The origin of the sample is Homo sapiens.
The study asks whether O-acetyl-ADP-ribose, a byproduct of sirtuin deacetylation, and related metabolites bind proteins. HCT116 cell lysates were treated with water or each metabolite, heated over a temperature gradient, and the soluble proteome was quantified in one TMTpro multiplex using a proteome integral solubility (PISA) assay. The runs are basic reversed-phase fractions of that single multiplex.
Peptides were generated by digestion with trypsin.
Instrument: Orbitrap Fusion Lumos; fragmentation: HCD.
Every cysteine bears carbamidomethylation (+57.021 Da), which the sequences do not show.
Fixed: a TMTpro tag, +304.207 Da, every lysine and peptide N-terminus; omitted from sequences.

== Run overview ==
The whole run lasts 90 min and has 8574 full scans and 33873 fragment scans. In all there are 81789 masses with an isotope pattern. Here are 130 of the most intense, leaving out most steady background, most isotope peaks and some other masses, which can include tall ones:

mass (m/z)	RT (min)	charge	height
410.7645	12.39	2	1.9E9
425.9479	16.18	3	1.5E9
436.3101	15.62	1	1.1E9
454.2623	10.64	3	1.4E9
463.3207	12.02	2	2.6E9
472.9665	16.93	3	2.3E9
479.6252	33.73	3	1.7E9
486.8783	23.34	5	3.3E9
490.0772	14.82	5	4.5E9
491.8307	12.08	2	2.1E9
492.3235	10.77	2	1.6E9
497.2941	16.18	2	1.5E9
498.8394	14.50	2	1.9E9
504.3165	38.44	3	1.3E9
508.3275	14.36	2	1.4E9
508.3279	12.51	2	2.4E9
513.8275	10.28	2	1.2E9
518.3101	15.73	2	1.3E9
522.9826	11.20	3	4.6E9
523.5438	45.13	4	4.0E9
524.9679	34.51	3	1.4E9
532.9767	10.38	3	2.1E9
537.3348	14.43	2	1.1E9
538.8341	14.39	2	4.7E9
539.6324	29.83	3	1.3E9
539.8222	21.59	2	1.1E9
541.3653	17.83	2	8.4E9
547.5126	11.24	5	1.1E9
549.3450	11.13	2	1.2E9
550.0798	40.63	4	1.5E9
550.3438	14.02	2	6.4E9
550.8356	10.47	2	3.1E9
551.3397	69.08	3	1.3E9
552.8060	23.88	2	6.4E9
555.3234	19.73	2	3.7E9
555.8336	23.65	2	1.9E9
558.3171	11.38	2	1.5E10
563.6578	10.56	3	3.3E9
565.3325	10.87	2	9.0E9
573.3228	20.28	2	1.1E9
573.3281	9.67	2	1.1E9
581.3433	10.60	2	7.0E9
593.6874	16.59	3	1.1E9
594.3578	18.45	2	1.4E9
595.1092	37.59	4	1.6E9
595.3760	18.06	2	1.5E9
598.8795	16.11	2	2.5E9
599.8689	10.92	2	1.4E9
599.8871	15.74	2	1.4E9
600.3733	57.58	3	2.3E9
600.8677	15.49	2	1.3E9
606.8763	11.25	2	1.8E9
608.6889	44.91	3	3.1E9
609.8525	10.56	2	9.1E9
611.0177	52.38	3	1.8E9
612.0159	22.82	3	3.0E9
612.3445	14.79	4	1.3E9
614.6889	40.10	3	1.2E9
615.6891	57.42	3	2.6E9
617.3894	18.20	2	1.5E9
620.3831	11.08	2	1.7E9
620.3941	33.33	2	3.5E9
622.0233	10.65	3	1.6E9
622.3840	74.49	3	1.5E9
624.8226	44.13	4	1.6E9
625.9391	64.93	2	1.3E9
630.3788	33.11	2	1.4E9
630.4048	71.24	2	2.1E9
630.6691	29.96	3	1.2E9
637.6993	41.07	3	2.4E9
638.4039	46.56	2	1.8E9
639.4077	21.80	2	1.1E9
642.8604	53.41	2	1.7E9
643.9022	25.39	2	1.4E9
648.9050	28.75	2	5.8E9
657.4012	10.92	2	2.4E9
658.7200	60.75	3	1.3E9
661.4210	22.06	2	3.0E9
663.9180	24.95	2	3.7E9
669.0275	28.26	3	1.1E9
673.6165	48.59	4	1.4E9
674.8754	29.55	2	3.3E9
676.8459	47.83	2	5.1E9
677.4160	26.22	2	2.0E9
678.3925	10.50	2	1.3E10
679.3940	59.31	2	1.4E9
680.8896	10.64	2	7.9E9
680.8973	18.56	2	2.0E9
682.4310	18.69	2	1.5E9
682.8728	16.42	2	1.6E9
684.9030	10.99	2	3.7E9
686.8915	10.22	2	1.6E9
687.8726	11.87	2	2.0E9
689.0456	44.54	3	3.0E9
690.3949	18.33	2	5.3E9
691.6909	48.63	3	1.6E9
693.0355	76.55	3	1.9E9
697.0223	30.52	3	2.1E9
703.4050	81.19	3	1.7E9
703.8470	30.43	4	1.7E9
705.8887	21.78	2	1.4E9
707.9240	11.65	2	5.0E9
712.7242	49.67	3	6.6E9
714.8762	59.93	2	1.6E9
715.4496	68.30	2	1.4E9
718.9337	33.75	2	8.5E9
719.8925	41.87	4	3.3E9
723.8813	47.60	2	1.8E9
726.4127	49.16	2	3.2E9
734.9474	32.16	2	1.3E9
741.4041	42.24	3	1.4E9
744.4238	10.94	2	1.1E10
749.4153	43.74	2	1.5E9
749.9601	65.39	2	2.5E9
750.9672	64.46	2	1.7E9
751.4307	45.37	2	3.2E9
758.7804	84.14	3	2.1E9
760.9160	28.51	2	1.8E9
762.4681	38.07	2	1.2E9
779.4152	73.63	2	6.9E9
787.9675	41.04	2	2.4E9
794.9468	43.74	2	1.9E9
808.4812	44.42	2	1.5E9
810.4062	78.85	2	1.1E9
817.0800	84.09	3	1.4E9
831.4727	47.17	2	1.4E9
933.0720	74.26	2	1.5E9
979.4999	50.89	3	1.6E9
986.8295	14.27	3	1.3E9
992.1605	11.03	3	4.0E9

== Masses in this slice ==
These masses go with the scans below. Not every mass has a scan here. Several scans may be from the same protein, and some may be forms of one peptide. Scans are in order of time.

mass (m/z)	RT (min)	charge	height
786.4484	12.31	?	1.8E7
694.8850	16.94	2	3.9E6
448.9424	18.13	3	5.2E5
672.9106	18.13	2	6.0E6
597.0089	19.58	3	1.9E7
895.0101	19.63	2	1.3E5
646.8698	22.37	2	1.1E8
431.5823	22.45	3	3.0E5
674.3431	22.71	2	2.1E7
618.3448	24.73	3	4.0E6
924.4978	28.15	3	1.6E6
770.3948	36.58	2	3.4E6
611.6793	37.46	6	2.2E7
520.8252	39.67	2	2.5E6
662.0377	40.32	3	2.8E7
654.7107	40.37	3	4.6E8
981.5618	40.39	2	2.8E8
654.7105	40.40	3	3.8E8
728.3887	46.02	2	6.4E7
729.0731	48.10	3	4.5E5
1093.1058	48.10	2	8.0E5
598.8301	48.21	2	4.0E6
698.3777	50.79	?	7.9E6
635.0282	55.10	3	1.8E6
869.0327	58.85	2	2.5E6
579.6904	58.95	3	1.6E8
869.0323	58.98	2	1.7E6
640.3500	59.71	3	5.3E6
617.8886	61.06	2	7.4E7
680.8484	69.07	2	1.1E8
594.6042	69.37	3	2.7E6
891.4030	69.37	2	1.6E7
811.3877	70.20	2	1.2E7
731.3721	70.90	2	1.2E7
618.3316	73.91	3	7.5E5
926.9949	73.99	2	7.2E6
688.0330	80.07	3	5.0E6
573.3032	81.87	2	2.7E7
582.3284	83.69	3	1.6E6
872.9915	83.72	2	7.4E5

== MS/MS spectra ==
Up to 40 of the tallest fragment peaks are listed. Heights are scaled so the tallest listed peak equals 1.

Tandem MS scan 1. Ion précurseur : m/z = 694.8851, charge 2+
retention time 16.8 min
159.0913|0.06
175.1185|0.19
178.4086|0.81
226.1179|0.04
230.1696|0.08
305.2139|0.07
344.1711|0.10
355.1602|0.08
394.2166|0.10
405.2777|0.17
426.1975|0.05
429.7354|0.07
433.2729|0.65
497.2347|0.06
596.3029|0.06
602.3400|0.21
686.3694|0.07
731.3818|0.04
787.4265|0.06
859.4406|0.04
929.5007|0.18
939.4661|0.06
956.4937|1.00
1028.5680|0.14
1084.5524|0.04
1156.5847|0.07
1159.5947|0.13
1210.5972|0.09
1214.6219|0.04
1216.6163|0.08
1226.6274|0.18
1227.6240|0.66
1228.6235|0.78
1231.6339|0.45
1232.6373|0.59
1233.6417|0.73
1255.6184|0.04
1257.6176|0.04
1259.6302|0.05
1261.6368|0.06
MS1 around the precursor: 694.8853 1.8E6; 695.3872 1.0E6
Fragment annotation: 175.1185 y1 +R, 602.3400 y5, 731.3818 y6 +E, 859.4406 y7 +Q, 956.4937 y8 +P, 433.2729 b1 +Q, 787.4265 b4 +PQE, 929.5007 b6 +AA, 1028.5680 b7 +V, 344.1711 y2-NH3, 939.4661 y8-NH3, 405.2777 a1, 686.3694 precursor-NH3²⁺, 355.1602 PQE internal, 426.1975 PQEA internal, 497.2347 PQEAA internal, 596.3029 PQEAAV internal, 159.0913 W immonium, 305.2139 intact tag
Peptide call: QPQEAAVWR [very strong, 99%]

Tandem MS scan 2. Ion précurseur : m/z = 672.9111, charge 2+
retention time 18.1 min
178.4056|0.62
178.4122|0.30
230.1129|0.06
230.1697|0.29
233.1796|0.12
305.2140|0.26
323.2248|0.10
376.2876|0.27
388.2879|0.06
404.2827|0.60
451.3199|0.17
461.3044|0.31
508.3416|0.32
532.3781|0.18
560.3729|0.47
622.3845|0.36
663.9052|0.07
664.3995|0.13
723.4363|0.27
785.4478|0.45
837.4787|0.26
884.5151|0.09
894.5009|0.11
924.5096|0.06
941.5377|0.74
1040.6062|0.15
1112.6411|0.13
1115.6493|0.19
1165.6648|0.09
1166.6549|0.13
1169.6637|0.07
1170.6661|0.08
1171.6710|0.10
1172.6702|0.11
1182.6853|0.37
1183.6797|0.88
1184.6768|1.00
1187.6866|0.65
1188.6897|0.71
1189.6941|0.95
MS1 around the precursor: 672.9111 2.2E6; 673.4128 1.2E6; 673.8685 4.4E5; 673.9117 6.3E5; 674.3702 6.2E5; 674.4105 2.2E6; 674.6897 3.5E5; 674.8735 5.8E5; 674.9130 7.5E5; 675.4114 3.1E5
Fragment annotation: 451.3199 y1 +K, 508.3416 y2 +G, 622.3845 y3 +N, 785.4478 y4 +Y, 884.5151 y5 +V, 941.5377 y6 +G, 404.2827 b1 +V, 461.3044 b2 +G, 560.3729 b3 +V, 723.4363 b4 +Y, 837.4787 b5 +N, 894.5009 b6 +G, 924.5096 y6-NH3, 376.2876 a1, 532.3781 a3, 663.9052 precursor-H2O²⁺, 664.3995 precursor-NH3²⁺, 305.2140 intact tag
Peptide call: VGVYNGK [very strong, 99%]

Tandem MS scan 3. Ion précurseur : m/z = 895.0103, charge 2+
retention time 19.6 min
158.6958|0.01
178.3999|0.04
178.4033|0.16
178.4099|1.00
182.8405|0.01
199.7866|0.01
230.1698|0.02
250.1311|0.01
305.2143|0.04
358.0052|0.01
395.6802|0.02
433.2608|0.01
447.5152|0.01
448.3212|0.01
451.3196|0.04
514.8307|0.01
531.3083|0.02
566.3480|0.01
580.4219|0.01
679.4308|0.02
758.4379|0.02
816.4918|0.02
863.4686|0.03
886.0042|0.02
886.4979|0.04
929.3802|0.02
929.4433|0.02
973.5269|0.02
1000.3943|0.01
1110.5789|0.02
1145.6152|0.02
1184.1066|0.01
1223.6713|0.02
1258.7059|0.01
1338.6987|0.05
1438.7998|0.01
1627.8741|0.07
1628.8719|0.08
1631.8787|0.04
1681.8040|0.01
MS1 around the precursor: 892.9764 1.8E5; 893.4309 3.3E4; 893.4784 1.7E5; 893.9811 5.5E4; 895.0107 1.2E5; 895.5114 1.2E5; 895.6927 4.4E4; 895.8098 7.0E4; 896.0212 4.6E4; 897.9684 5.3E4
Fragment annotation: 451.3196 y1 +K, 566.3480 y2 +D, 679.4308 y3 +L, 816.4918 y4 +H, 1145.6152 y7 +NTN, 1258.7059 y8 +I, 531.3083 b2 +PE, 758.4379 b4 +IN, 973.5269 b6 +TN, 1110.5789 b7 +H, 1223.6713 b8 +L, 1338.6987 b9 +D, 886.0042 precursor-H2O²⁺, 886.4979 precursor-NH3²⁺, 305.2143 intact tag
Peptide call: PEINTNHLDK [very strong, 99%]

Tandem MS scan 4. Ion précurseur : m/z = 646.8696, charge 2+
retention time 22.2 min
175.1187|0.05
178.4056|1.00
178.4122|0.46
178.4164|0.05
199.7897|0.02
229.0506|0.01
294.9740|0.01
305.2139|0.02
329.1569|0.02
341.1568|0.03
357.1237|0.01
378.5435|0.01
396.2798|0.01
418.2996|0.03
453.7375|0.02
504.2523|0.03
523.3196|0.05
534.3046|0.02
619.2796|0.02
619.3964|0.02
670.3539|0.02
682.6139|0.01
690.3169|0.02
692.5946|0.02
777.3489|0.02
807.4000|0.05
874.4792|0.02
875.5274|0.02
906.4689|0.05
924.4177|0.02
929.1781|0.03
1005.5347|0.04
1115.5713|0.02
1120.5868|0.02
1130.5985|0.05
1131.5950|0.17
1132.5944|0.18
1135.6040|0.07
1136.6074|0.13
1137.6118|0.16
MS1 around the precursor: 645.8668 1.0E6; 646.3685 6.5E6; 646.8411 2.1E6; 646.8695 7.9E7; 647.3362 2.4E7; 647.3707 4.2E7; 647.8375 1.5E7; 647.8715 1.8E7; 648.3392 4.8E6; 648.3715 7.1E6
Fragment annotation: 175.1187 y1 +R, 874.4792 y7, 807.4000 b4, 906.4689 b5 +V, 1005.5347 b6 +V, 690.3169 b3-H2O, 305.2139 intact tag
Peptide call: NECVVVIR [strong, 85%] or none of these [very weak, 15%]

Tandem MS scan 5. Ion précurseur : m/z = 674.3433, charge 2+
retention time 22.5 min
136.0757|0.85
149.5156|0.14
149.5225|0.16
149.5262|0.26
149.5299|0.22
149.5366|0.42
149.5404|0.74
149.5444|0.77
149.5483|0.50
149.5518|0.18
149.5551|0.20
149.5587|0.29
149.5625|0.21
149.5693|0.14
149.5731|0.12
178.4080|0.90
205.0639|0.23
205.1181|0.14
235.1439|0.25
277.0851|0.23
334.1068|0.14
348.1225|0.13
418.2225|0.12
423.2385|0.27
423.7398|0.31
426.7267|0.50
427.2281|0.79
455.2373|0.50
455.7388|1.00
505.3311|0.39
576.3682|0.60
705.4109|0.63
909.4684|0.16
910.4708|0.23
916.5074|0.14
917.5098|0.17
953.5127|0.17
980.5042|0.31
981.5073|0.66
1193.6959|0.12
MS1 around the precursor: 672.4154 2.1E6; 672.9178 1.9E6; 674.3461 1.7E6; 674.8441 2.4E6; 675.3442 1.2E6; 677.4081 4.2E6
Fragment annotation: 205.1181 y2 +VS, 505.3311 b2 +SI, 576.3682 b3 +A, 705.4109 b4 +E, 909.4684 b6 +M(ox)G, 980.5042 b7 +A, 916.5074 b7-CH4SO, 334.1068 EM(ox)G internal, 348.1225 AEM(ox) internal, 136.0757 Y immonium
Peptide call: SIAEM(ox)GAYVS [very strong, 99%]

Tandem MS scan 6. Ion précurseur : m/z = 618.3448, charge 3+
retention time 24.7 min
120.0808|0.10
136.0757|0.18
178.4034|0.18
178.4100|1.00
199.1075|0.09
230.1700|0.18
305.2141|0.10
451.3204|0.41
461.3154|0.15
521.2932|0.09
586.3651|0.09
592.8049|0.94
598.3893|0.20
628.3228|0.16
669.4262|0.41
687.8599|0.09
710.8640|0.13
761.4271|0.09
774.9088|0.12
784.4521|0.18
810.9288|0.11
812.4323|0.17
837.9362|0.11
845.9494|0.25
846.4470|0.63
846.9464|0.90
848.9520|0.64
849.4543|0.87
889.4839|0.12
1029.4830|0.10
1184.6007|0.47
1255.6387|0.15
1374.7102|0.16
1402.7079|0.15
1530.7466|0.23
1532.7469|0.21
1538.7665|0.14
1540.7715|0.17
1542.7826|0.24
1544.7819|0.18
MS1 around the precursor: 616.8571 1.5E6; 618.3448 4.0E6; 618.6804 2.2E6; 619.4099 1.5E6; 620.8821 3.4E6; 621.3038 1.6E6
Fragment annotation: 451.3204 y1 +K, 598.3893 y2 +F, 669.4262 y3 +A, 784.4521 y4 +D, 461.3154 b1 +R, 1184.6007 b8, 592.8049 b8²⁺, 1255.6387 b9 +A, 628.3228 b9²⁺, 1402.7079 b10 +F, 1374.7102 y10-H2O, 687.8599 y10-H2O²⁺, 761.4271 b4-NH3, 889.4839 b6-NH3, 120.0808 F immonium, 136.0757 Y immonium, 305.2141 intact tag
Peptide call: RPGYGAYDAFK [very strong, 99%]

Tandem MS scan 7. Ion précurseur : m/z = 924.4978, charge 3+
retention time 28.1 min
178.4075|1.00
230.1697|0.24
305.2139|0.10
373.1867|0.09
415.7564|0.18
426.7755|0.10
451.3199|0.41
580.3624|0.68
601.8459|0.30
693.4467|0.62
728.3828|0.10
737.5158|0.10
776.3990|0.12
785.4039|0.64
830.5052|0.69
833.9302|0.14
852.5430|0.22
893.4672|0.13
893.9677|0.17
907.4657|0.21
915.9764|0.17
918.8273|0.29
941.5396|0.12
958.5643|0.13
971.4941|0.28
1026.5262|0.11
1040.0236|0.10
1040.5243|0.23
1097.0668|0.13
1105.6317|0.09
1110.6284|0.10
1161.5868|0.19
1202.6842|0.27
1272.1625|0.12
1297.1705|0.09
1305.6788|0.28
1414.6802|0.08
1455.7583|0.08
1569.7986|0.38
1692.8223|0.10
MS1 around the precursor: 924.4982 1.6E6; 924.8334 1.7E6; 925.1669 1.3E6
Fragment annotation: 451.3199 y1 +K, 580.3624 y2 +E, 693.4467 y3 +L, 830.5052 y4 +H, 415.7564 y4²⁺, 958.5643 y5 +Q, 1105.6317 y6 +F, 1202.6842 y7 +P, 601.8459 y7²⁺, 737.5158 b1 +K, 852.5430 b2 +D, 426.7755 b2²⁺, 1110.6284 b4 +EE, 1455.7583 b9, 728.3828 b9²⁺, 1569.7986 b10 +N, 785.4039 b10²⁺, 833.9302 b11²⁺ +P, 907.4657 b12²⁺ +F, 971.4941 b13²⁺ +Q, 1040.0236 b14²⁺ +H, 941.5396 y5-NH3, 776.3990 b10-H2O²⁺, 918.8273 precursor-NH3³⁺, 373.1867 PFQ internal, 305.2139 intact tag, 1040.5243 b14²⁺ M+1
Peptide call: KDEESGGGSNPFQHLEK [very strong, 99%]

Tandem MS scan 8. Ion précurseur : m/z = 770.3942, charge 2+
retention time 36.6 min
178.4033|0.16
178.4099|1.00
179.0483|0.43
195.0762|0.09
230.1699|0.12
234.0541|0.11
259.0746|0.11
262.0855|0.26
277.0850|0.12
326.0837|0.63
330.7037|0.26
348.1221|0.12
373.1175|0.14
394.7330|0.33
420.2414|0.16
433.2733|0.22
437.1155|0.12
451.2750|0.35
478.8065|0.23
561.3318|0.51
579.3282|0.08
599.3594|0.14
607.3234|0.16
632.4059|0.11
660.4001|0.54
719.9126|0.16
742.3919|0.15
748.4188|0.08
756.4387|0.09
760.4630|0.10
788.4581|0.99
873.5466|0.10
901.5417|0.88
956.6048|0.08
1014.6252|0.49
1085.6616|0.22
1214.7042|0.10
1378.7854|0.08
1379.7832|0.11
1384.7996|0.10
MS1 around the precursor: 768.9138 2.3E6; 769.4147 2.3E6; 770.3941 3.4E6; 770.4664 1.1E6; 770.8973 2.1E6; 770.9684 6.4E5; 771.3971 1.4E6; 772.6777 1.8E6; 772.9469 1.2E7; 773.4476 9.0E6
Fragment annotation: 179.0483 y1 +C, 326.0837 y2 +M(ox), 433.2733 b1 +Q, 561.3318 b2 +Q, 660.4001 b3 +V, 788.4581 b4 +Q, 901.5417 b5 +L, 1014.6252 b6 +L, 1085.6616 b7 +A, 1214.7042 b8 +E, 262.0855 y2-CH4SO, 437.1155 y3-H2O, 632.4059 a3, 760.4630 a4, 873.5466 a5, 259.0746 EM(ox)-H2O internal, 277.0850 EM(ox) internal, 348.1221 AEM(ox) internal
Peptide call: QQVQLLAEM(ox)C [very strong, 99%]

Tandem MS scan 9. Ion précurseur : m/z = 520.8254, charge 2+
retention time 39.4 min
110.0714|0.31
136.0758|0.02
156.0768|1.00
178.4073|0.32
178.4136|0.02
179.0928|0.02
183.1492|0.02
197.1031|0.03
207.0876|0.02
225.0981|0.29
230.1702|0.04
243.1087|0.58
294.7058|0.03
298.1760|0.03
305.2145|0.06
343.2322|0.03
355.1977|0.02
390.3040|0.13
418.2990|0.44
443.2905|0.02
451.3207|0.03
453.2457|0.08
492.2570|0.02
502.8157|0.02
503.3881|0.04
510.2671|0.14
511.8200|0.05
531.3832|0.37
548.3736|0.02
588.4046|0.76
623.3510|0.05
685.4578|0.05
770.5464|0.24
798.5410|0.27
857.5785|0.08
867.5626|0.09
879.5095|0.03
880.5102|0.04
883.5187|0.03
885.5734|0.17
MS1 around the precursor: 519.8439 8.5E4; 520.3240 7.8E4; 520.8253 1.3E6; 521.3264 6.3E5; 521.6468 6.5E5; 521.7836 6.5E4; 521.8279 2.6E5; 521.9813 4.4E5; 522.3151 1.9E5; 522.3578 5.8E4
Fragment annotation: 156.0768 y1 +H, 243.1087 y2 +S, 453.2457 y4 +PL, 510.2671 y5 +G, 623.3510 y6 +I, 418.2990 b1 +L, 531.3832 b2 +I, 588.4046 b3 +G, 685.4578 b4 +P, 798.5410 b5 +L, 885.5734 b6 +S, 225.0981 y2-H2O, 492.2570 y5-H2O, 867.5626 b6-H2O, 390.3040 a1, 503.3881 a2, 770.5464 a5, 857.5785 a6, 511.8200 precursor-H2O²⁺, 298.1760 PLS internal, 355.1977 GPLS internal, 110.0714 H immonium, 305.2145 intact tag
Peptide call: LIGPLSH [strong, 95%]

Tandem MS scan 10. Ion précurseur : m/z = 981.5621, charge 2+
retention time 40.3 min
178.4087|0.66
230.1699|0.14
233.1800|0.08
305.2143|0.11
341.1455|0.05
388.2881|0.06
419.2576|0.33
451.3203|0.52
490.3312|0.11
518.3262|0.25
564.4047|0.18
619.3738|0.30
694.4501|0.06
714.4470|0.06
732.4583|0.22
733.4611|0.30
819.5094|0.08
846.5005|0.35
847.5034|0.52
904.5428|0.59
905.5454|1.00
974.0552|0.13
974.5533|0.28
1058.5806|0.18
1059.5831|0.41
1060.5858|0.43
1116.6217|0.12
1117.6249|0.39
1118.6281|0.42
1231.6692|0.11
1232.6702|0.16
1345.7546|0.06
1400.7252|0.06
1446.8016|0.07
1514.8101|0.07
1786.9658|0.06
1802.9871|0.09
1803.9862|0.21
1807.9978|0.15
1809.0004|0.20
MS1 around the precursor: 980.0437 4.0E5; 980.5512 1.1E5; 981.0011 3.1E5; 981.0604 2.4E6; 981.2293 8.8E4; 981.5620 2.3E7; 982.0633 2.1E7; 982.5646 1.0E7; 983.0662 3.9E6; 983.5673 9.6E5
Fragment annotation: 451.3203 y1 +K, 564.4047 y2 +I, 904.5428 y5 +PNE, 1116.6217 y7 +PD, 419.2576 b1 +N, 518.3262 b2 +V, 619.3738 b3 +T, 732.4583 b4 +L, 846.5005 b5 +N, 1058.5806 b7 +PD, 714.4470 b4-H2O, 490.3312 a2, 341.1455 PNE internal, 305.2143 intact tag
Peptide call: NVTLNPDPNEIK [very strong, 99%]

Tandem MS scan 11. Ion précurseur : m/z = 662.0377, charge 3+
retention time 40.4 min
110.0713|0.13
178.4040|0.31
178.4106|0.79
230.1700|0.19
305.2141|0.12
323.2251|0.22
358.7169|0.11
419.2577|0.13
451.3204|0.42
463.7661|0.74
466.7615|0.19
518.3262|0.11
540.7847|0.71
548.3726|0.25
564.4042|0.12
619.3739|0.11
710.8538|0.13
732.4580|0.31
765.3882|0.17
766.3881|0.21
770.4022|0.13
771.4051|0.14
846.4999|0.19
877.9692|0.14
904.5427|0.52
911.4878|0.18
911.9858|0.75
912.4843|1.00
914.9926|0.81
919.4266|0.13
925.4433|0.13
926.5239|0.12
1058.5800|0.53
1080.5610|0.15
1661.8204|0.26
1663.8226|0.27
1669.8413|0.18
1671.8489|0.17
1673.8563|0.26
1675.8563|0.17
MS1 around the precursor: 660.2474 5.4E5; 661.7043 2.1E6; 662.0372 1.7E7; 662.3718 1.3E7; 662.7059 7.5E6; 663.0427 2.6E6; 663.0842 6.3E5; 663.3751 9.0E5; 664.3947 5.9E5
Compared with scan 10, the neutral mass is about 21.98 Da heavier. Recurring here: that scan's b1, b2, b3, b4, b5, y1, y2 and y5. Moved by the same mass: scan 10's b7 to 1080.5610.
Fragment annotation: 451.3204 y1 +K, 564.4042 y2 +I, 904.5427 y5 +PNE, 419.2577 b1 +N, 518.3262 b2 +V, 619.3739 b3 +T, 732.4580 b4 +L, 846.4999 b5 +N, 1080.5610 b7 +PD(na), 926.5239 b6-NH3, 305.2141 intact tag
Peptide call: NVTLNPDPNEIK with a sodium ion in place of a proton (+21.982 Da) (unlocalised) [strong, 90%]

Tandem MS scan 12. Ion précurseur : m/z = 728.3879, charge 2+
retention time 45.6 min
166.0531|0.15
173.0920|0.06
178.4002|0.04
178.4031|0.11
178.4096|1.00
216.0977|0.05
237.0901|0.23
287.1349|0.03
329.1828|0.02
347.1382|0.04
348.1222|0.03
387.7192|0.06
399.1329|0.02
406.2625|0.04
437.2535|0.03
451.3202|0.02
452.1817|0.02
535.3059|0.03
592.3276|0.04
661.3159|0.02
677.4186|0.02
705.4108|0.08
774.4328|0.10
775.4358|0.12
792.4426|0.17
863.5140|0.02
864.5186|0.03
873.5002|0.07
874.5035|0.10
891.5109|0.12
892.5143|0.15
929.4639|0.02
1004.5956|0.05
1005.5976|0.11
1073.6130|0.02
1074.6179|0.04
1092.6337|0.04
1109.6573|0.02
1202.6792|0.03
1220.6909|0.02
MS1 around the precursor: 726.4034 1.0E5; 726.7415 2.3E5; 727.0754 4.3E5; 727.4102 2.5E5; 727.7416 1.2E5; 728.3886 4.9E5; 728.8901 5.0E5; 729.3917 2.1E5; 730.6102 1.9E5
Fragment annotation: 166.0531 y1 +M(ox), 237.0901 y2 +A, 452.1817 y4 +SQ, 406.2625 b1 +T, 535.3059 b2 +E, 592.3276 b3 +G, 705.4108 b4 +L, 792.4426 b5 +S, 891.5109 b6 +V, 1004.5956 b7 +L, 173.0920 y2-CH4SO, 347.1382 y3-H2O, 348.1222 y3-NH3, 774.4328 b5-H2O, 873.5002 b6-H2O, 1073.6130 b8-H2O, 677.4186 a4, 863.5140 a6, 287.1349 SQA internal, 329.1828 LSQ internal
Peptide call: TEGLSVLSQAM(ox) [very strong, 99%]

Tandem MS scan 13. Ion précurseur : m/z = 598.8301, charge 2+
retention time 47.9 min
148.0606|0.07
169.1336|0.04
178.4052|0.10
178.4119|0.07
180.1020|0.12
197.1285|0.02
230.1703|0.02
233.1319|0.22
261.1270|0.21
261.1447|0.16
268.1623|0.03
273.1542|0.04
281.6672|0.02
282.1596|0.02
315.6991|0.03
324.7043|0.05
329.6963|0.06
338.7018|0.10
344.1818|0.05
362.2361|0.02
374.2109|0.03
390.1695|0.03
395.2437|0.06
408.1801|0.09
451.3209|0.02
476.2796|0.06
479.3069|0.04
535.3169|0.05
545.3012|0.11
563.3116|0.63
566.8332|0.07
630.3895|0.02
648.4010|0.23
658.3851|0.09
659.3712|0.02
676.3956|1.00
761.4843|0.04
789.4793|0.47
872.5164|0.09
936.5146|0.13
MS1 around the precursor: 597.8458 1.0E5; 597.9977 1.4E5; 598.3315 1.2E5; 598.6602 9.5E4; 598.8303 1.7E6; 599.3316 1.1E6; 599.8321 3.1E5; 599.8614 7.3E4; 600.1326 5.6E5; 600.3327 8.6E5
Fragment annotation: 148.0606 y1 +E, 261.1447 y2 +L, 408.1801 y3 +M(ox), 362.2361 b1 +G, 476.2796 b2 +N, 563.3116 b3 +S, 676.3956 b4 +I, 789.4793 b5 +I, 936.5146 b6 +M(ox), 344.1818 y3-CH4SO, 390.1695 y3-H2O, 545.3012 b3-H2O, 658.3851 b4-H2O, 659.3712 b4-NH3, 872.5164 b6-CH4SO, 535.3169 a3, 648.4010 a4, 761.4843 a5, 566.8332 precursor-CH4SO²⁺, 233.1319 IM(ox)-CO internal, 261.1270 IM(ox) internal, 374.2109 IIM(ox) internal
Peptide call: GNSIIM(ox)LE [very strong, 99%]

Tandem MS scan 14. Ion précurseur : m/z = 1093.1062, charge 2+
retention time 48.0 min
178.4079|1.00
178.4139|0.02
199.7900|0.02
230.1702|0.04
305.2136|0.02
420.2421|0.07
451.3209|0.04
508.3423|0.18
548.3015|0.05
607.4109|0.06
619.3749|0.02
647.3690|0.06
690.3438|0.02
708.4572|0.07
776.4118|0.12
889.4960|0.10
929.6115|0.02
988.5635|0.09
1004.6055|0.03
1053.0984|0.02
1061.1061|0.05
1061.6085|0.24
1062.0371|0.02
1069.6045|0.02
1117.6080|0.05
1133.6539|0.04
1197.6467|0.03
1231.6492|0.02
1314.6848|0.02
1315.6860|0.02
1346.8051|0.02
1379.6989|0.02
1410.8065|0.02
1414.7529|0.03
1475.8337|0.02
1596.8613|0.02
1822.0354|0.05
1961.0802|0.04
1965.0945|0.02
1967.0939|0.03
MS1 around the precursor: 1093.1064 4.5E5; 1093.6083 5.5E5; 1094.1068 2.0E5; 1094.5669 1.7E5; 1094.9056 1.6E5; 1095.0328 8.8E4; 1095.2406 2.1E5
Fragment annotation: 451.3209 y1 +K, 508.3423 y2 +G, 607.4109 y3 +V, 708.4572 y4 +T, 1197.6467 y8, 420.2421 b1 +D, 548.3015 b2 +Q, 647.3690 b3 +V, 776.4118 b4 +E, 889.4960 b5 +L, 988.5635 b6 +V, 1117.6080 b7 +E, 1231.6492 b8 +N, 1004.6055 y7-CH4SO, 1133.6539 y8-CH4SO, 1314.6848 b9-CH4SO, 619.3749 a3, 1061.1061 precursor-CH4SO²⁺, 305.2136 intact tag, 1315.6860 b9-CH4SO M+1
Peptide call: DQVELVENM(ox)VTVGK [very strong, 99%]

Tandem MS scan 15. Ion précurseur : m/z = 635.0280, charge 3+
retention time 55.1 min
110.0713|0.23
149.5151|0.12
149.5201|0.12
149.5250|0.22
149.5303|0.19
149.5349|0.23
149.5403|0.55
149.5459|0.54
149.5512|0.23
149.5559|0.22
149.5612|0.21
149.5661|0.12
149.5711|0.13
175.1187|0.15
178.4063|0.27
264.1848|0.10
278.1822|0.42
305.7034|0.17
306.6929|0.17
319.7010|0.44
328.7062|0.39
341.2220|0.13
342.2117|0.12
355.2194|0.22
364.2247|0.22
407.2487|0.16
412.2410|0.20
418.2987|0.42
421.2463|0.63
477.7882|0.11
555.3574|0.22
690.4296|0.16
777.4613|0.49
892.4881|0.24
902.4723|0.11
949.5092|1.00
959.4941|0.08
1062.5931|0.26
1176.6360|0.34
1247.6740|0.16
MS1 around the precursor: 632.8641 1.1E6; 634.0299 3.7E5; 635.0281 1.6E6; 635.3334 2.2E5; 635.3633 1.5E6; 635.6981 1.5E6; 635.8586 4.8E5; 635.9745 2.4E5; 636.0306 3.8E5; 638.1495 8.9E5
Fragment annotation: 175.1187 y1 +R, 690.4296 y6, 777.4613 y7 +S, 892.4881 y8 +D, 949.5092 y9 +G, 1062.5931 y10 +L, 1176.6360 y11 +N, 1247.6740 y12 +A, 418.2987 b1 +L, 555.3574 b2 +H, 278.1822 b2²⁺, 328.7062 b3²⁺ +T, 364.2247 b4²⁺ +A, 421.2463 b5²⁺ +N, 477.7882 b6²⁺ +L, 319.7010 b3-H2O²⁺, 355.2194 b4-H2O²⁺, 412.2410 b5-H2O²⁺, 110.0713 H immonium
Peptide call: LHTANLGDSGFLVVR [very strong, 99%]

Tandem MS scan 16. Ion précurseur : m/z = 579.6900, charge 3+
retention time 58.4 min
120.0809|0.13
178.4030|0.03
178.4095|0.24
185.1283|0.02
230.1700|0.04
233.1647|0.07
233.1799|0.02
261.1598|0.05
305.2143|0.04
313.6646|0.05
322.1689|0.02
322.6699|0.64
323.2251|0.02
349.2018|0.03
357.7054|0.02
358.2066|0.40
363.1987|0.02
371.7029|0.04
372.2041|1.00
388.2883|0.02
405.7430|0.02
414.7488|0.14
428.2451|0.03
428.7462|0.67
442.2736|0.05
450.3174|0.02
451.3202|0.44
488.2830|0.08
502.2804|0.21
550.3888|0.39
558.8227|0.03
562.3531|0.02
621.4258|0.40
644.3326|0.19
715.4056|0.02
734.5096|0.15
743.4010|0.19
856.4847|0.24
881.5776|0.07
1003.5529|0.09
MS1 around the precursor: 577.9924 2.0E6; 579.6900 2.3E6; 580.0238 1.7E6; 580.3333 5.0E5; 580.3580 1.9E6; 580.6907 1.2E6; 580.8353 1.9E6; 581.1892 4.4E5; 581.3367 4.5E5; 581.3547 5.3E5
Fragment annotation: 451.3202 y1 +K, 550.3888 y2 +V, 621.4258 y3 +A, 734.5096 y4 +L, 881.5776 y5 +F, 442.2736 b1 +H, 644.3326 b3 +SD, 322.6699 b3²⁺, 743.4010 b4 +V, 372.2041 b4²⁺, 856.4847 b5 +L, 428.7462 b5²⁺, 1003.5529 b6 +F, 502.2804 b6²⁺, 558.8227 b7²⁺ +L, 313.6646 b3-H2O²⁺, 363.1987 b4-H2O²⁺, 715.4056 a4, 185.1283 LA internal, 233.1647 LF-CO internal, 261.1598 LF internal, 120.0809 F immonium, 305.2143 intact tag
Peptide call: HSDVLFLAVK [very strong, 99%]

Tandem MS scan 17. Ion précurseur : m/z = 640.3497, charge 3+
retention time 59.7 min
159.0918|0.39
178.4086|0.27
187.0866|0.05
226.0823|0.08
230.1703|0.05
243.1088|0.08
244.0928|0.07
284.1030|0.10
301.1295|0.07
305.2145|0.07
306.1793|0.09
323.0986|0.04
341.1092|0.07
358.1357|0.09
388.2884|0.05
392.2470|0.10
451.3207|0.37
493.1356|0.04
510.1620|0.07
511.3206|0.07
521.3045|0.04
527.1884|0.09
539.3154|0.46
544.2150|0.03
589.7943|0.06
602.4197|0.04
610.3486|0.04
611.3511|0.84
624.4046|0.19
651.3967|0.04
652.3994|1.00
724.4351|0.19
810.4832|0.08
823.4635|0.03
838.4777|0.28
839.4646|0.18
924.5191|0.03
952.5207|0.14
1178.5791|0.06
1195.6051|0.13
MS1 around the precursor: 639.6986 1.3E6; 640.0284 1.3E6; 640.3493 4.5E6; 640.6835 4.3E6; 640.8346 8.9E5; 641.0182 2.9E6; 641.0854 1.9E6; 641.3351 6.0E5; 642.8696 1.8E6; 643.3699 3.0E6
Fragment annotation: 451.3207 y1 +K, 611.3511 y2 +C, 306.1793 y2²⁺, 724.4351 y3 +I, 839.4646 y4 +D, 392.2470 b1 +S, 539.3154 b2 +F, 652.3994 b3 +I, 838.4777 b4 +W, 952.5207 b5 +N, 1195.6051 b7 +QD, 521.3045 b2-H2O, 1178.5791 b7-NH3, 511.3206 a2, 624.4046 a3, 810.4832 a4, 243.1088 NQ internal, 244.0928 QD internal, 301.1295 WN internal, 358.1357 NQD internal, 544.2150 WNQD internal, 159.0918 W immonium, 305.2145 intact tag
Peptide call: SFIWNQDICK [very strong, 99%]

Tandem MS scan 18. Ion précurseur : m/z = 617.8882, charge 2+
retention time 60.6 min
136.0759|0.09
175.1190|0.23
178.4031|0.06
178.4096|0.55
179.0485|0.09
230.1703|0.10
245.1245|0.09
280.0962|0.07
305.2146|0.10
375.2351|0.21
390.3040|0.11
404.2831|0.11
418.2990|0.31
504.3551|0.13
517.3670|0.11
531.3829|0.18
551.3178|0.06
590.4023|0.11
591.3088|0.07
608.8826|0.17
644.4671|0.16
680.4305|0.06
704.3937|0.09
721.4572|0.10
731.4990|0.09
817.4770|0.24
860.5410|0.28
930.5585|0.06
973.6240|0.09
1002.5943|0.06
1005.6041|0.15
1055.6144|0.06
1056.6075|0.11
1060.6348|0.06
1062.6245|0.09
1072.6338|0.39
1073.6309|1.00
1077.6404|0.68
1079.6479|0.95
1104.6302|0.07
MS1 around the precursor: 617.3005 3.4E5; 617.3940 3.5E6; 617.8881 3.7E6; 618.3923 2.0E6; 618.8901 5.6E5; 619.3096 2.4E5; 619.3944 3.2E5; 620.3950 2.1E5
Fragment annotation: 175.1190 y1 +R, 375.2351 y3 +LS, 591.3088 y5 +SE, 704.3937 y6 +L, 817.4770 y7 +L, 418.2990 b1 +I, 531.3829 b2 +L, 644.4671 b3 +L, 731.4990 b4 +S, 860.5410 b5 +E, 973.6240 b6 +L, 245.1245 y2-NH3, 390.3040 a1, 608.8826 precursor-H2O²⁺, 305.2146 intact tag
Peptide call: ILLSELSR [very strong, 99%]

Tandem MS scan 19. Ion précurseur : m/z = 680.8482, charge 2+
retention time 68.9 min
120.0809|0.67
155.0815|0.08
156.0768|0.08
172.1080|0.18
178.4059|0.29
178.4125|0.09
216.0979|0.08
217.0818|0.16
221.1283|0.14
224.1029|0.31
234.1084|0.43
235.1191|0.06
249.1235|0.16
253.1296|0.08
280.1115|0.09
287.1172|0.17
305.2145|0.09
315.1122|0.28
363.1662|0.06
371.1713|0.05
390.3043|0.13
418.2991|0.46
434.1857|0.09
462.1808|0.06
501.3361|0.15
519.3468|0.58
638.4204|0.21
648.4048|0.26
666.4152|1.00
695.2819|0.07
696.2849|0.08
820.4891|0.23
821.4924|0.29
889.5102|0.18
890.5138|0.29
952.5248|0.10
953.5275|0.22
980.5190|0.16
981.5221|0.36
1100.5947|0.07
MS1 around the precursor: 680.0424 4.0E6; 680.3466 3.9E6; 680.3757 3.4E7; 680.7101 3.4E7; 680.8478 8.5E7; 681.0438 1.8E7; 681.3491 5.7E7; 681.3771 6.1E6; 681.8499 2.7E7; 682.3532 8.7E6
Fragment annotation: 234.1084 y2 +TN, 695.2819 y6, 418.2991 b1 +I, 519.3468 b2 +T, 666.4152 b3 +F, 820.4891 b5 +PG, 980.5190 b6 +C, 216.0979 y2-H2O, 217.0818 y2-NH3, 363.1662 y3-H2O, 501.3361 b2-H2O, 648.4048 b3-H2O, 390.3043 a1, 638.4204 a3, 952.5248 a6, 155.0815 PG internal, 221.1283 TF-CO internal, 249.1235 TF internal, 315.1122 PGC internal, 462.1808 FPGC internal, 120.0809 F immonium, 305.2145 intact tag
Peptide call: ITFPGCFTN [very strong, 99%]

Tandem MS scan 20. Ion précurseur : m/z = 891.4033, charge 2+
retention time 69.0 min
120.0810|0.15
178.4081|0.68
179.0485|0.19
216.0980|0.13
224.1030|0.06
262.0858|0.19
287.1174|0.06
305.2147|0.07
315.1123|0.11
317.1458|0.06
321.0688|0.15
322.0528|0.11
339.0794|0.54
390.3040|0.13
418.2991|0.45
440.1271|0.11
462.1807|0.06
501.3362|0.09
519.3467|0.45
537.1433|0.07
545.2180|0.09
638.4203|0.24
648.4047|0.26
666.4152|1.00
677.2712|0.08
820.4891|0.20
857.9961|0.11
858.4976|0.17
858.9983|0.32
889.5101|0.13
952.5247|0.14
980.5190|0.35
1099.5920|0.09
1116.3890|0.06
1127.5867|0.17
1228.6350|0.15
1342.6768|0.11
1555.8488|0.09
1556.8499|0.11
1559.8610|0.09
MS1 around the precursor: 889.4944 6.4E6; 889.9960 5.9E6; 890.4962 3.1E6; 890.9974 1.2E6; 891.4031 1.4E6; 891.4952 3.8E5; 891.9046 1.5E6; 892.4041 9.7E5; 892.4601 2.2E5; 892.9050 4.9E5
Compared with scan 19, this peptide measures about 421.11 Da heavier. Recurring here: scan 19's b1, b2, b3, b5 and b6. Shifted by that mass: that scan's y6 to 1116.3890 (y9 here).
Fragment annotation: 179.0485 y1 +C, 339.0794 y2 +C, 440.1271 y3 +T, 1116.3890 y9, 418.2991 b1 +I, 519.3467 b2 +T, 666.4152 b3 +F, 820.4891 b5 +PG, 980.5190 b6 +C, 1127.5867 b7 +F, 1228.6350 b8 +T, 1342.6768 b9 +N, 321.0688 y2-H2O, 537.1433 y4-NH3, 501.3362 b2-H2O, 648.4047 b3-H2O, 390.3040 a1, 638.4203 a3, 952.5247 a6, 1099.5920 a7, 216.0980 TN internal, 262.0858 TC internal, 315.1123 PGC internal, 317.1458 TNT internal, 462.1807 FPGC internal, 677.2712 PGCFTN internal, 120.0810 F immonium, 305.2147 intact tag
Peptide call: ITFPGCFTNTCC [very strong, 99%]

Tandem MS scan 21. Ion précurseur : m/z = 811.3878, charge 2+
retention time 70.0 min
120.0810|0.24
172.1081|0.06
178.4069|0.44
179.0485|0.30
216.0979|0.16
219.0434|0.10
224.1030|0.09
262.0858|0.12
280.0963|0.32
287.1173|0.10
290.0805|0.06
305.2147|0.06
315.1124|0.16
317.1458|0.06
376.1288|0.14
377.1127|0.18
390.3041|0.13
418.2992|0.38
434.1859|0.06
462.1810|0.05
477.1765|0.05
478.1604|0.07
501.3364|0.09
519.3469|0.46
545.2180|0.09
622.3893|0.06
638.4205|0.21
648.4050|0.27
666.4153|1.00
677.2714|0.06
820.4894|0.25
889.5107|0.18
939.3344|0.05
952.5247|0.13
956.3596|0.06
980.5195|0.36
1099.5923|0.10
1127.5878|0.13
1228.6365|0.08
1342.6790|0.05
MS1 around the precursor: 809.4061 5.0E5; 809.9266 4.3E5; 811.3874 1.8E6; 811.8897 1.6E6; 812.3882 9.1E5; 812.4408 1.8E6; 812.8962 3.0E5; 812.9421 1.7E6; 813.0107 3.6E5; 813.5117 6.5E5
Relative to scan 20, the neutral mass is about 160.03 Da lighter. Shared peaks include scan 20's b2, b3, b5, b6, b7, b8, b9 and y1. Shifted by that mass: scan 20's y3 to 280.0963 (y2 here), y9 to 956.3596 (y8 here).
Fragment annotation: 179.0485 y1 +C, 280.0963 y2 +T, 956.3596 y8, 418.2992 b1 +I, 519.3469 b2 +T, 666.4153 b3 +F, 820.4894 b5 +PG, 980.5195 b6 +C, 1127.5878 b7 +F, 1228.6365 b8 +T, 1342.6790 b9 +N, 262.0858 y2-H2O, 376.1288 y3-H2O, 377.1127 y3-NH3, 477.1765 y4-H2O, 478.1604 y4-NH3, 939.3344 y8-NH3, 501.3364 b2-H2O, 648.4050 b3-H2O, 390.3041 a1, 638.4205 a3, 952.5247 a6, 1099.5923 a7, 216.0979 TN internal, 315.1124 PGC internal, 317.1458 TNT internal, 462.1810 FPGC internal, 677.2714 PGCFTN internal, 120.0810 F immonium, 305.2147 intact tag
Peptide call: ITFPGCFTNTC [very strong, 99%]

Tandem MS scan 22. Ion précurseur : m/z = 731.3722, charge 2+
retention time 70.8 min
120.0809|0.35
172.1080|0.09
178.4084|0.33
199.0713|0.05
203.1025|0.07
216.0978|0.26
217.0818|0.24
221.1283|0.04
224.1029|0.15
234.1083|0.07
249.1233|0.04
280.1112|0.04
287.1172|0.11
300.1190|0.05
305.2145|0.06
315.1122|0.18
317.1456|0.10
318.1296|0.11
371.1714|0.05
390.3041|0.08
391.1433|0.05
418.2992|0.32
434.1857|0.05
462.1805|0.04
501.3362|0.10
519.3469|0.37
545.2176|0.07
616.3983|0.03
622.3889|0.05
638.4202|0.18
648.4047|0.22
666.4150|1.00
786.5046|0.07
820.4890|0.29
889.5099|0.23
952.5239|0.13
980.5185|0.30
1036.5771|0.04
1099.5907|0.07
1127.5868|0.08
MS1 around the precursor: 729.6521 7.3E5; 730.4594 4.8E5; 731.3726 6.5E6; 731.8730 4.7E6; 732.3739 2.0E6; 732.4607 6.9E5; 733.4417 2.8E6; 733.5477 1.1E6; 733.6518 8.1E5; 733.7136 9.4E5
Against scan 19, this peptide measures about 101.05 Da heavier. The peaks in common include that scan's b1, b2, b3, b5 and b6.
Fragment annotation: 234.1083 y2 +NT, 418.2992 b1 +I, 519.3469 b2 +T, 666.4150 b3 +F, 820.4890 b5 +PG, 980.5185 b6 +C, 1127.5868 b7 +F, 216.0978 y2-H2O, 217.0818 y2-NH3, 317.1456 y3-H2O, 318.1296 y3-NH3, 501.3362 b2-H2O, 648.4047 b3-H2O, 390.3041 a1, 638.4202 a3, 952.5239 a6, 1099.5907 a7, 221.1283 TF-CO internal, 249.1233 TF internal, 315.1122 PGC internal, 462.1805 FPGC internal, 120.0809 F immonium, 305.2145 intact tag
Peptide call: ITFPGCFTNT [very strong, 99%]

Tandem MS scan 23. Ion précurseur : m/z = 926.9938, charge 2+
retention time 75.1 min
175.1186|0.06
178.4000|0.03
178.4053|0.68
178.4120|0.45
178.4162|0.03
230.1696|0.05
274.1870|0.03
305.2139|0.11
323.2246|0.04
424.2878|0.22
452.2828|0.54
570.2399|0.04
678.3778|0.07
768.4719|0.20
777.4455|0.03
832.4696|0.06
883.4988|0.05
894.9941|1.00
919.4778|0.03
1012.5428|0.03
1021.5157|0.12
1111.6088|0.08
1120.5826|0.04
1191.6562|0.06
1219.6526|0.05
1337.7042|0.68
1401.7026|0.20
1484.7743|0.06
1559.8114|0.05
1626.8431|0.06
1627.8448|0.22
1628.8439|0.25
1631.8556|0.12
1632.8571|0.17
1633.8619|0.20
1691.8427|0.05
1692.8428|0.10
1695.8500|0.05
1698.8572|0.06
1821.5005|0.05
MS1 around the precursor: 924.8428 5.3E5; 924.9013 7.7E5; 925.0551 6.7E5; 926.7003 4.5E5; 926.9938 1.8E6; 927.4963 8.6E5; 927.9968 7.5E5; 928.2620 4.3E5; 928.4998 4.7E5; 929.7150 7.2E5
Fragment annotation: 175.1186 y1 +R, 274.1870 y2 +V, 832.4696 y7, 1401.7026 y12, 452.2828 b1 +F, 678.3778 b3 +PE, 777.4455 b4 +V, 1021.5157 b6 +ED, 1120.5826 b7 +V, 1219.6526 b8 +V, 768.4719 y7-CH4SO, 883.4988 y8-CH4SO, 1012.5428 y9-CH4SO, 1111.6088 y10-CH4SO, 1337.7042 y12-CH4SO, 424.2878 a1, 1191.6562 a8, 894.9941 precursor-CH4SO²⁺, 570.2399 PEVED internal, 305.2139 intact tag
Peptide call: FPEVEDVVM(ox)VNVR [very strong, 99%]

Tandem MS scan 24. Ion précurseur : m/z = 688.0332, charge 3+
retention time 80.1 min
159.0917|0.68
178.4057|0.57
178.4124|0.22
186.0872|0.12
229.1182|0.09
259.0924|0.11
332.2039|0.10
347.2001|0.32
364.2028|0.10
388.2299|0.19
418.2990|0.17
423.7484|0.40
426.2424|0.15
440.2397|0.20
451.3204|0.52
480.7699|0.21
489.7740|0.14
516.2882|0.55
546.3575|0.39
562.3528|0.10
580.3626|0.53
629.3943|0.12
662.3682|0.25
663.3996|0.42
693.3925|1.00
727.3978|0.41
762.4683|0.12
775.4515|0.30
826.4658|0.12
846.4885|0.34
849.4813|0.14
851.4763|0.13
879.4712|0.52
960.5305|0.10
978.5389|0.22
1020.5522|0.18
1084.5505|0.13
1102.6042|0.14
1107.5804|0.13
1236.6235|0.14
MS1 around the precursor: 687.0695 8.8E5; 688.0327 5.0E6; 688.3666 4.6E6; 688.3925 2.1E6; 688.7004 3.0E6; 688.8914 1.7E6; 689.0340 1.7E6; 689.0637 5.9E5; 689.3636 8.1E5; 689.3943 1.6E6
Fragment annotation: 451.3204 y1 +K, 580.3626 y2 +E, 727.3978 y3 +M(ox), 364.2028 y3²⁺, 826.4658 y4 +V, 1084.5505 y6 +EE, 418.2990 b1 +L, 546.3575 b2 +Q, 693.3925 b3 +M(ox), 879.4712 b4 +W, 978.5389 b5 +V, 1107.5804 b6 +E, 1236.6235 b7 +E, 562.3528 y2-H2O, 663.3996 y3-CH4SO, 332.2039 y3-CH4SO²⁺, 762.4683 y4-CH4SO, 1020.5522 y6-CH4SO, 629.3943 b3-CH4SO, 960.5305 b5-H2O, 851.4763 a4, 229.1182 VE internal, 259.0924 EE internal, 159.0917 W immonium
Peptide call: LQM(ox)WVEEVM(ox)EK [very strong, 99%]

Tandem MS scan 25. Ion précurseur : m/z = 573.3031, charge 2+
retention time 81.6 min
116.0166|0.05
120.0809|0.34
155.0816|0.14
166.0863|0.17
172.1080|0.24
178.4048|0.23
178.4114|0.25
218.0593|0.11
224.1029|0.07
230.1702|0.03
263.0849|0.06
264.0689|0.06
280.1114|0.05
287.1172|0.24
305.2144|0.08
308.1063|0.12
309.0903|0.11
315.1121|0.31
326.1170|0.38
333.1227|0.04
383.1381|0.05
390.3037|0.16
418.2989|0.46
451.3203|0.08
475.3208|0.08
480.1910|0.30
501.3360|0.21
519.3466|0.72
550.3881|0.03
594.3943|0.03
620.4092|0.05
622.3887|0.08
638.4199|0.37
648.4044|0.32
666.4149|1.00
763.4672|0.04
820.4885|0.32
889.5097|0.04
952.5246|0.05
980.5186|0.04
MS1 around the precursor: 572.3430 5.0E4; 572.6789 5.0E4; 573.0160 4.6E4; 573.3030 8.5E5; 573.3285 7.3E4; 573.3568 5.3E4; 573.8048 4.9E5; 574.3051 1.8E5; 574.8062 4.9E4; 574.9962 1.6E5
Relative to scan 19, the neutral mass is about 215.09 Da lighter. Shared peaks include that scan's b1, b2, b3, b5 and b6. Shifted by that mass: that scan's y6 to 480.1910 (y4 here).
Fragment annotation: 166.0863 y1 +F, 326.1170 y2 +C, 383.1381 y3 +G, 480.1910 y4 +P, 418.2989 b1 +I, 519.3466 b2 +T, 666.4149 b3 +F, 763.4672 b4 +P, 820.4885 b5 +G, 980.5186 b6 +C, 308.1063 y2-H2O, 501.3360 b2-H2O, 648.4044 b3-H2O, 390.3037 a1, 638.4199 a3, 952.5246 a6, 155.0816 PG internal, 218.0593 GC internal, 315.1121 PGC internal, 120.0809 F immonium, 305.2144 intact tag
Peptide call: ITFPGCF [very strong, 99%]

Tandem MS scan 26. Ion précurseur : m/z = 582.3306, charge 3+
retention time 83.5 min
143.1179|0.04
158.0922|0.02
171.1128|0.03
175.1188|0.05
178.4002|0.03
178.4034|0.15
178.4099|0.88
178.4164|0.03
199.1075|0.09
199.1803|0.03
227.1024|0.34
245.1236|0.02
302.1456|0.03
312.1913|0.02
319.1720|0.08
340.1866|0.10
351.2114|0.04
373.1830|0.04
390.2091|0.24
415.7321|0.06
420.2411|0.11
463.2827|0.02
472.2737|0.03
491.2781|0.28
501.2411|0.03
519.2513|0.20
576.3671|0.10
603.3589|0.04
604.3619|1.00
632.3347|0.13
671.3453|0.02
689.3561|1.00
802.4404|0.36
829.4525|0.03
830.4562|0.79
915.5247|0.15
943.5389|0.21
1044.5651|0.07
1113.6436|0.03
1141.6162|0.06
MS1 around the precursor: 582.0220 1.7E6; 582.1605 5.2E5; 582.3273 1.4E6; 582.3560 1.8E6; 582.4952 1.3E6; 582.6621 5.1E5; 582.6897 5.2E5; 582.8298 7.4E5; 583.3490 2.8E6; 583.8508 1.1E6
Fragment annotation: 175.1188 y1 +R, 319.1720 y3 +GS, 390.2091 y4 +A, 519.2513 y5 +E, 632.3347 y6 +L, 689.3561 y7 +G, 802.4404 y8 +L, 915.5247 y9 +L, 1044.5651 y10 +E, 1141.6162 y11 +P, 420.2411 b1 +D, 491.2781 b2 +A, 604.3619 b3 +L, 830.4562 b5 +PE, 943.5389 b6 +L, 1113.6436 b8 +LG, 158.0922 y1-NH3, 245.1236 y2-NH3, 302.1456 y3-NH3, 373.1830 y4-NH3, 501.2411 y5-H2O, 671.3453 y7-H2O, 463.2827 a2, 576.3671 a3, 143.1179 LG-CO internal, 171.1128 LG internal, 199.1075 PE-CO internal, 227.1024 PE internal, 340.1866 LPE internal
Peptide call: DALPELLGLEAGSR [very strong, 99%]

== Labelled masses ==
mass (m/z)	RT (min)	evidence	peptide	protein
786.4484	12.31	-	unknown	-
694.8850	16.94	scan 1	QPQEAAVWR	PCYOX1L
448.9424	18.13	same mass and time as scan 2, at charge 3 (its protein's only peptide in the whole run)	VGVYNGK	RPS15 (rests on one peptide)
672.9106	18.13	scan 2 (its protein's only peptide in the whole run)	VGVYNGK	RPS15 (rests on one peptide)
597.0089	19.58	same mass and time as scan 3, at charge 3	PEINTNHLDK	IDI1
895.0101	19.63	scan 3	PEINTNHLDK	IDI1
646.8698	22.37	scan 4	NECVVVIR	EIF2S1
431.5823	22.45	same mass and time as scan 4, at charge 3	NECVVVIR	EIF2S1
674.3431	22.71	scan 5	SIAEM(ox)GAYVS	EIF2S1
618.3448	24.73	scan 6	RPGYGAYDAFK	EIF2S1
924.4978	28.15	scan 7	KDEESGGGSNPFQHLEK	COPG1
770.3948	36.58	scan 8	QQVQLLAEM(ox)C	IDI1
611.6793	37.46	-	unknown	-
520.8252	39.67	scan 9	LIGPLSH	POP1 (or a close relative)
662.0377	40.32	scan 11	NVTLNPDPNEIK, carrying a sodium ion in place of a proton (+21.982 Da) at an undetermined site	IDI1
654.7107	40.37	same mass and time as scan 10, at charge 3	NVTLNPDPNEIK	IDI1
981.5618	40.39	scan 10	NVTLNPDPNEIK	IDI1
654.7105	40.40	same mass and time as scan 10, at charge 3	NVTLNPDPNEIK	IDI1
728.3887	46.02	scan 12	TEGLSVLSQAM(ox)	EIF2S1
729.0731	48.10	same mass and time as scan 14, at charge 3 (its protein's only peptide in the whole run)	DQVELVENM(ox)VTVGK	HINT3 (rests on one peptide)
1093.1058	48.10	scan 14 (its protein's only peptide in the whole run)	DQVELVENM(ox)VTVGK	HINT3 (rests on one peptide)
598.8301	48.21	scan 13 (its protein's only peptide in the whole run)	GNSIIM(ox)LE	SNRPGP15 (or a close relative) (rests on one peptide)
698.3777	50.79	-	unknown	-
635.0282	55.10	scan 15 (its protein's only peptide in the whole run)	LHTANLGDSGFLVVR	PPTC7 (rests on one peptide)
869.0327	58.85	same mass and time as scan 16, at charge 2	HSDVLFLAVK	PYCR1 (or a close relative)
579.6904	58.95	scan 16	HSDVLFLAVK	PYCR1 (or a close relative)
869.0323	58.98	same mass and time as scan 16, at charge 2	HSDVLFLAVK	PYCR1 (or a close relative)
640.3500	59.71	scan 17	SFIWNQDICK	POP1
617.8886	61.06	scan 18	ILLSELSR	EIF2S1
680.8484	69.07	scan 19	ITFPGCFTN	IDI1
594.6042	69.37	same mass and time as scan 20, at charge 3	ITFPGCFTNTCC	IDI1
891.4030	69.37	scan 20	ITFPGCFTNTCC	IDI1
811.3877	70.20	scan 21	ITFPGCFTNTC	IDI1
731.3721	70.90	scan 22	ITFPGCFTNT	IDI1
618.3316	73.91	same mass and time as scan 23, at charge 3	FPEVEDVVM(ox)VNVR	EIF2S1
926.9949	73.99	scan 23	FPEVEDVVM(ox)VNVR	EIF2S1
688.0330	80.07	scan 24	LQM(ox)WVEEVM(ox)EK	PCYOX1L
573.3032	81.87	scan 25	ITFPGCF	IDI1
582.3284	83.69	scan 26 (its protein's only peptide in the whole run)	DALPELLGLEAGSR	SLX9 (rests on one peptide)
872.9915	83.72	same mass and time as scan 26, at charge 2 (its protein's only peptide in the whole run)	DALPELLGLEAGSR	SLX9 (rests on one peptide)

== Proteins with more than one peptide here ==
- Scans 1 and 24: 2 peptides of Prenylcysteine oxidase 1-like (PCYOX1L, Q8NBM8). These scans cover residues 144-154 and 387-395 of its 494 residues.
- Scans 3, 8, 10, 11, 19, 20, 21, 22 and 25: 8 peptides of Isopentenyl-diphosphate Delta-isomerase 1 (IDI1, Q13907). These scans cover residues 2-21, 75-86 and 158-169 of its 227 residues.
- Scans 4, 5, 6, 12, 18 and 23: 6 peptides of Eukaryotic translation initiation factor 2 subunit 1 (EIF2S1, P05198). These scans cover residues 13-35, 46-53, 68-75, 144-154 and 245-255 of its 315 residues.
- Scans 9 and 17: 2 peptides of Ribonucleases P/MRP protein subunit POP1 (POP1, Q99575). These scans cover residues 434-440 and 551-560 of its 1024 residues. 1 of the peptides could also come from a close relative.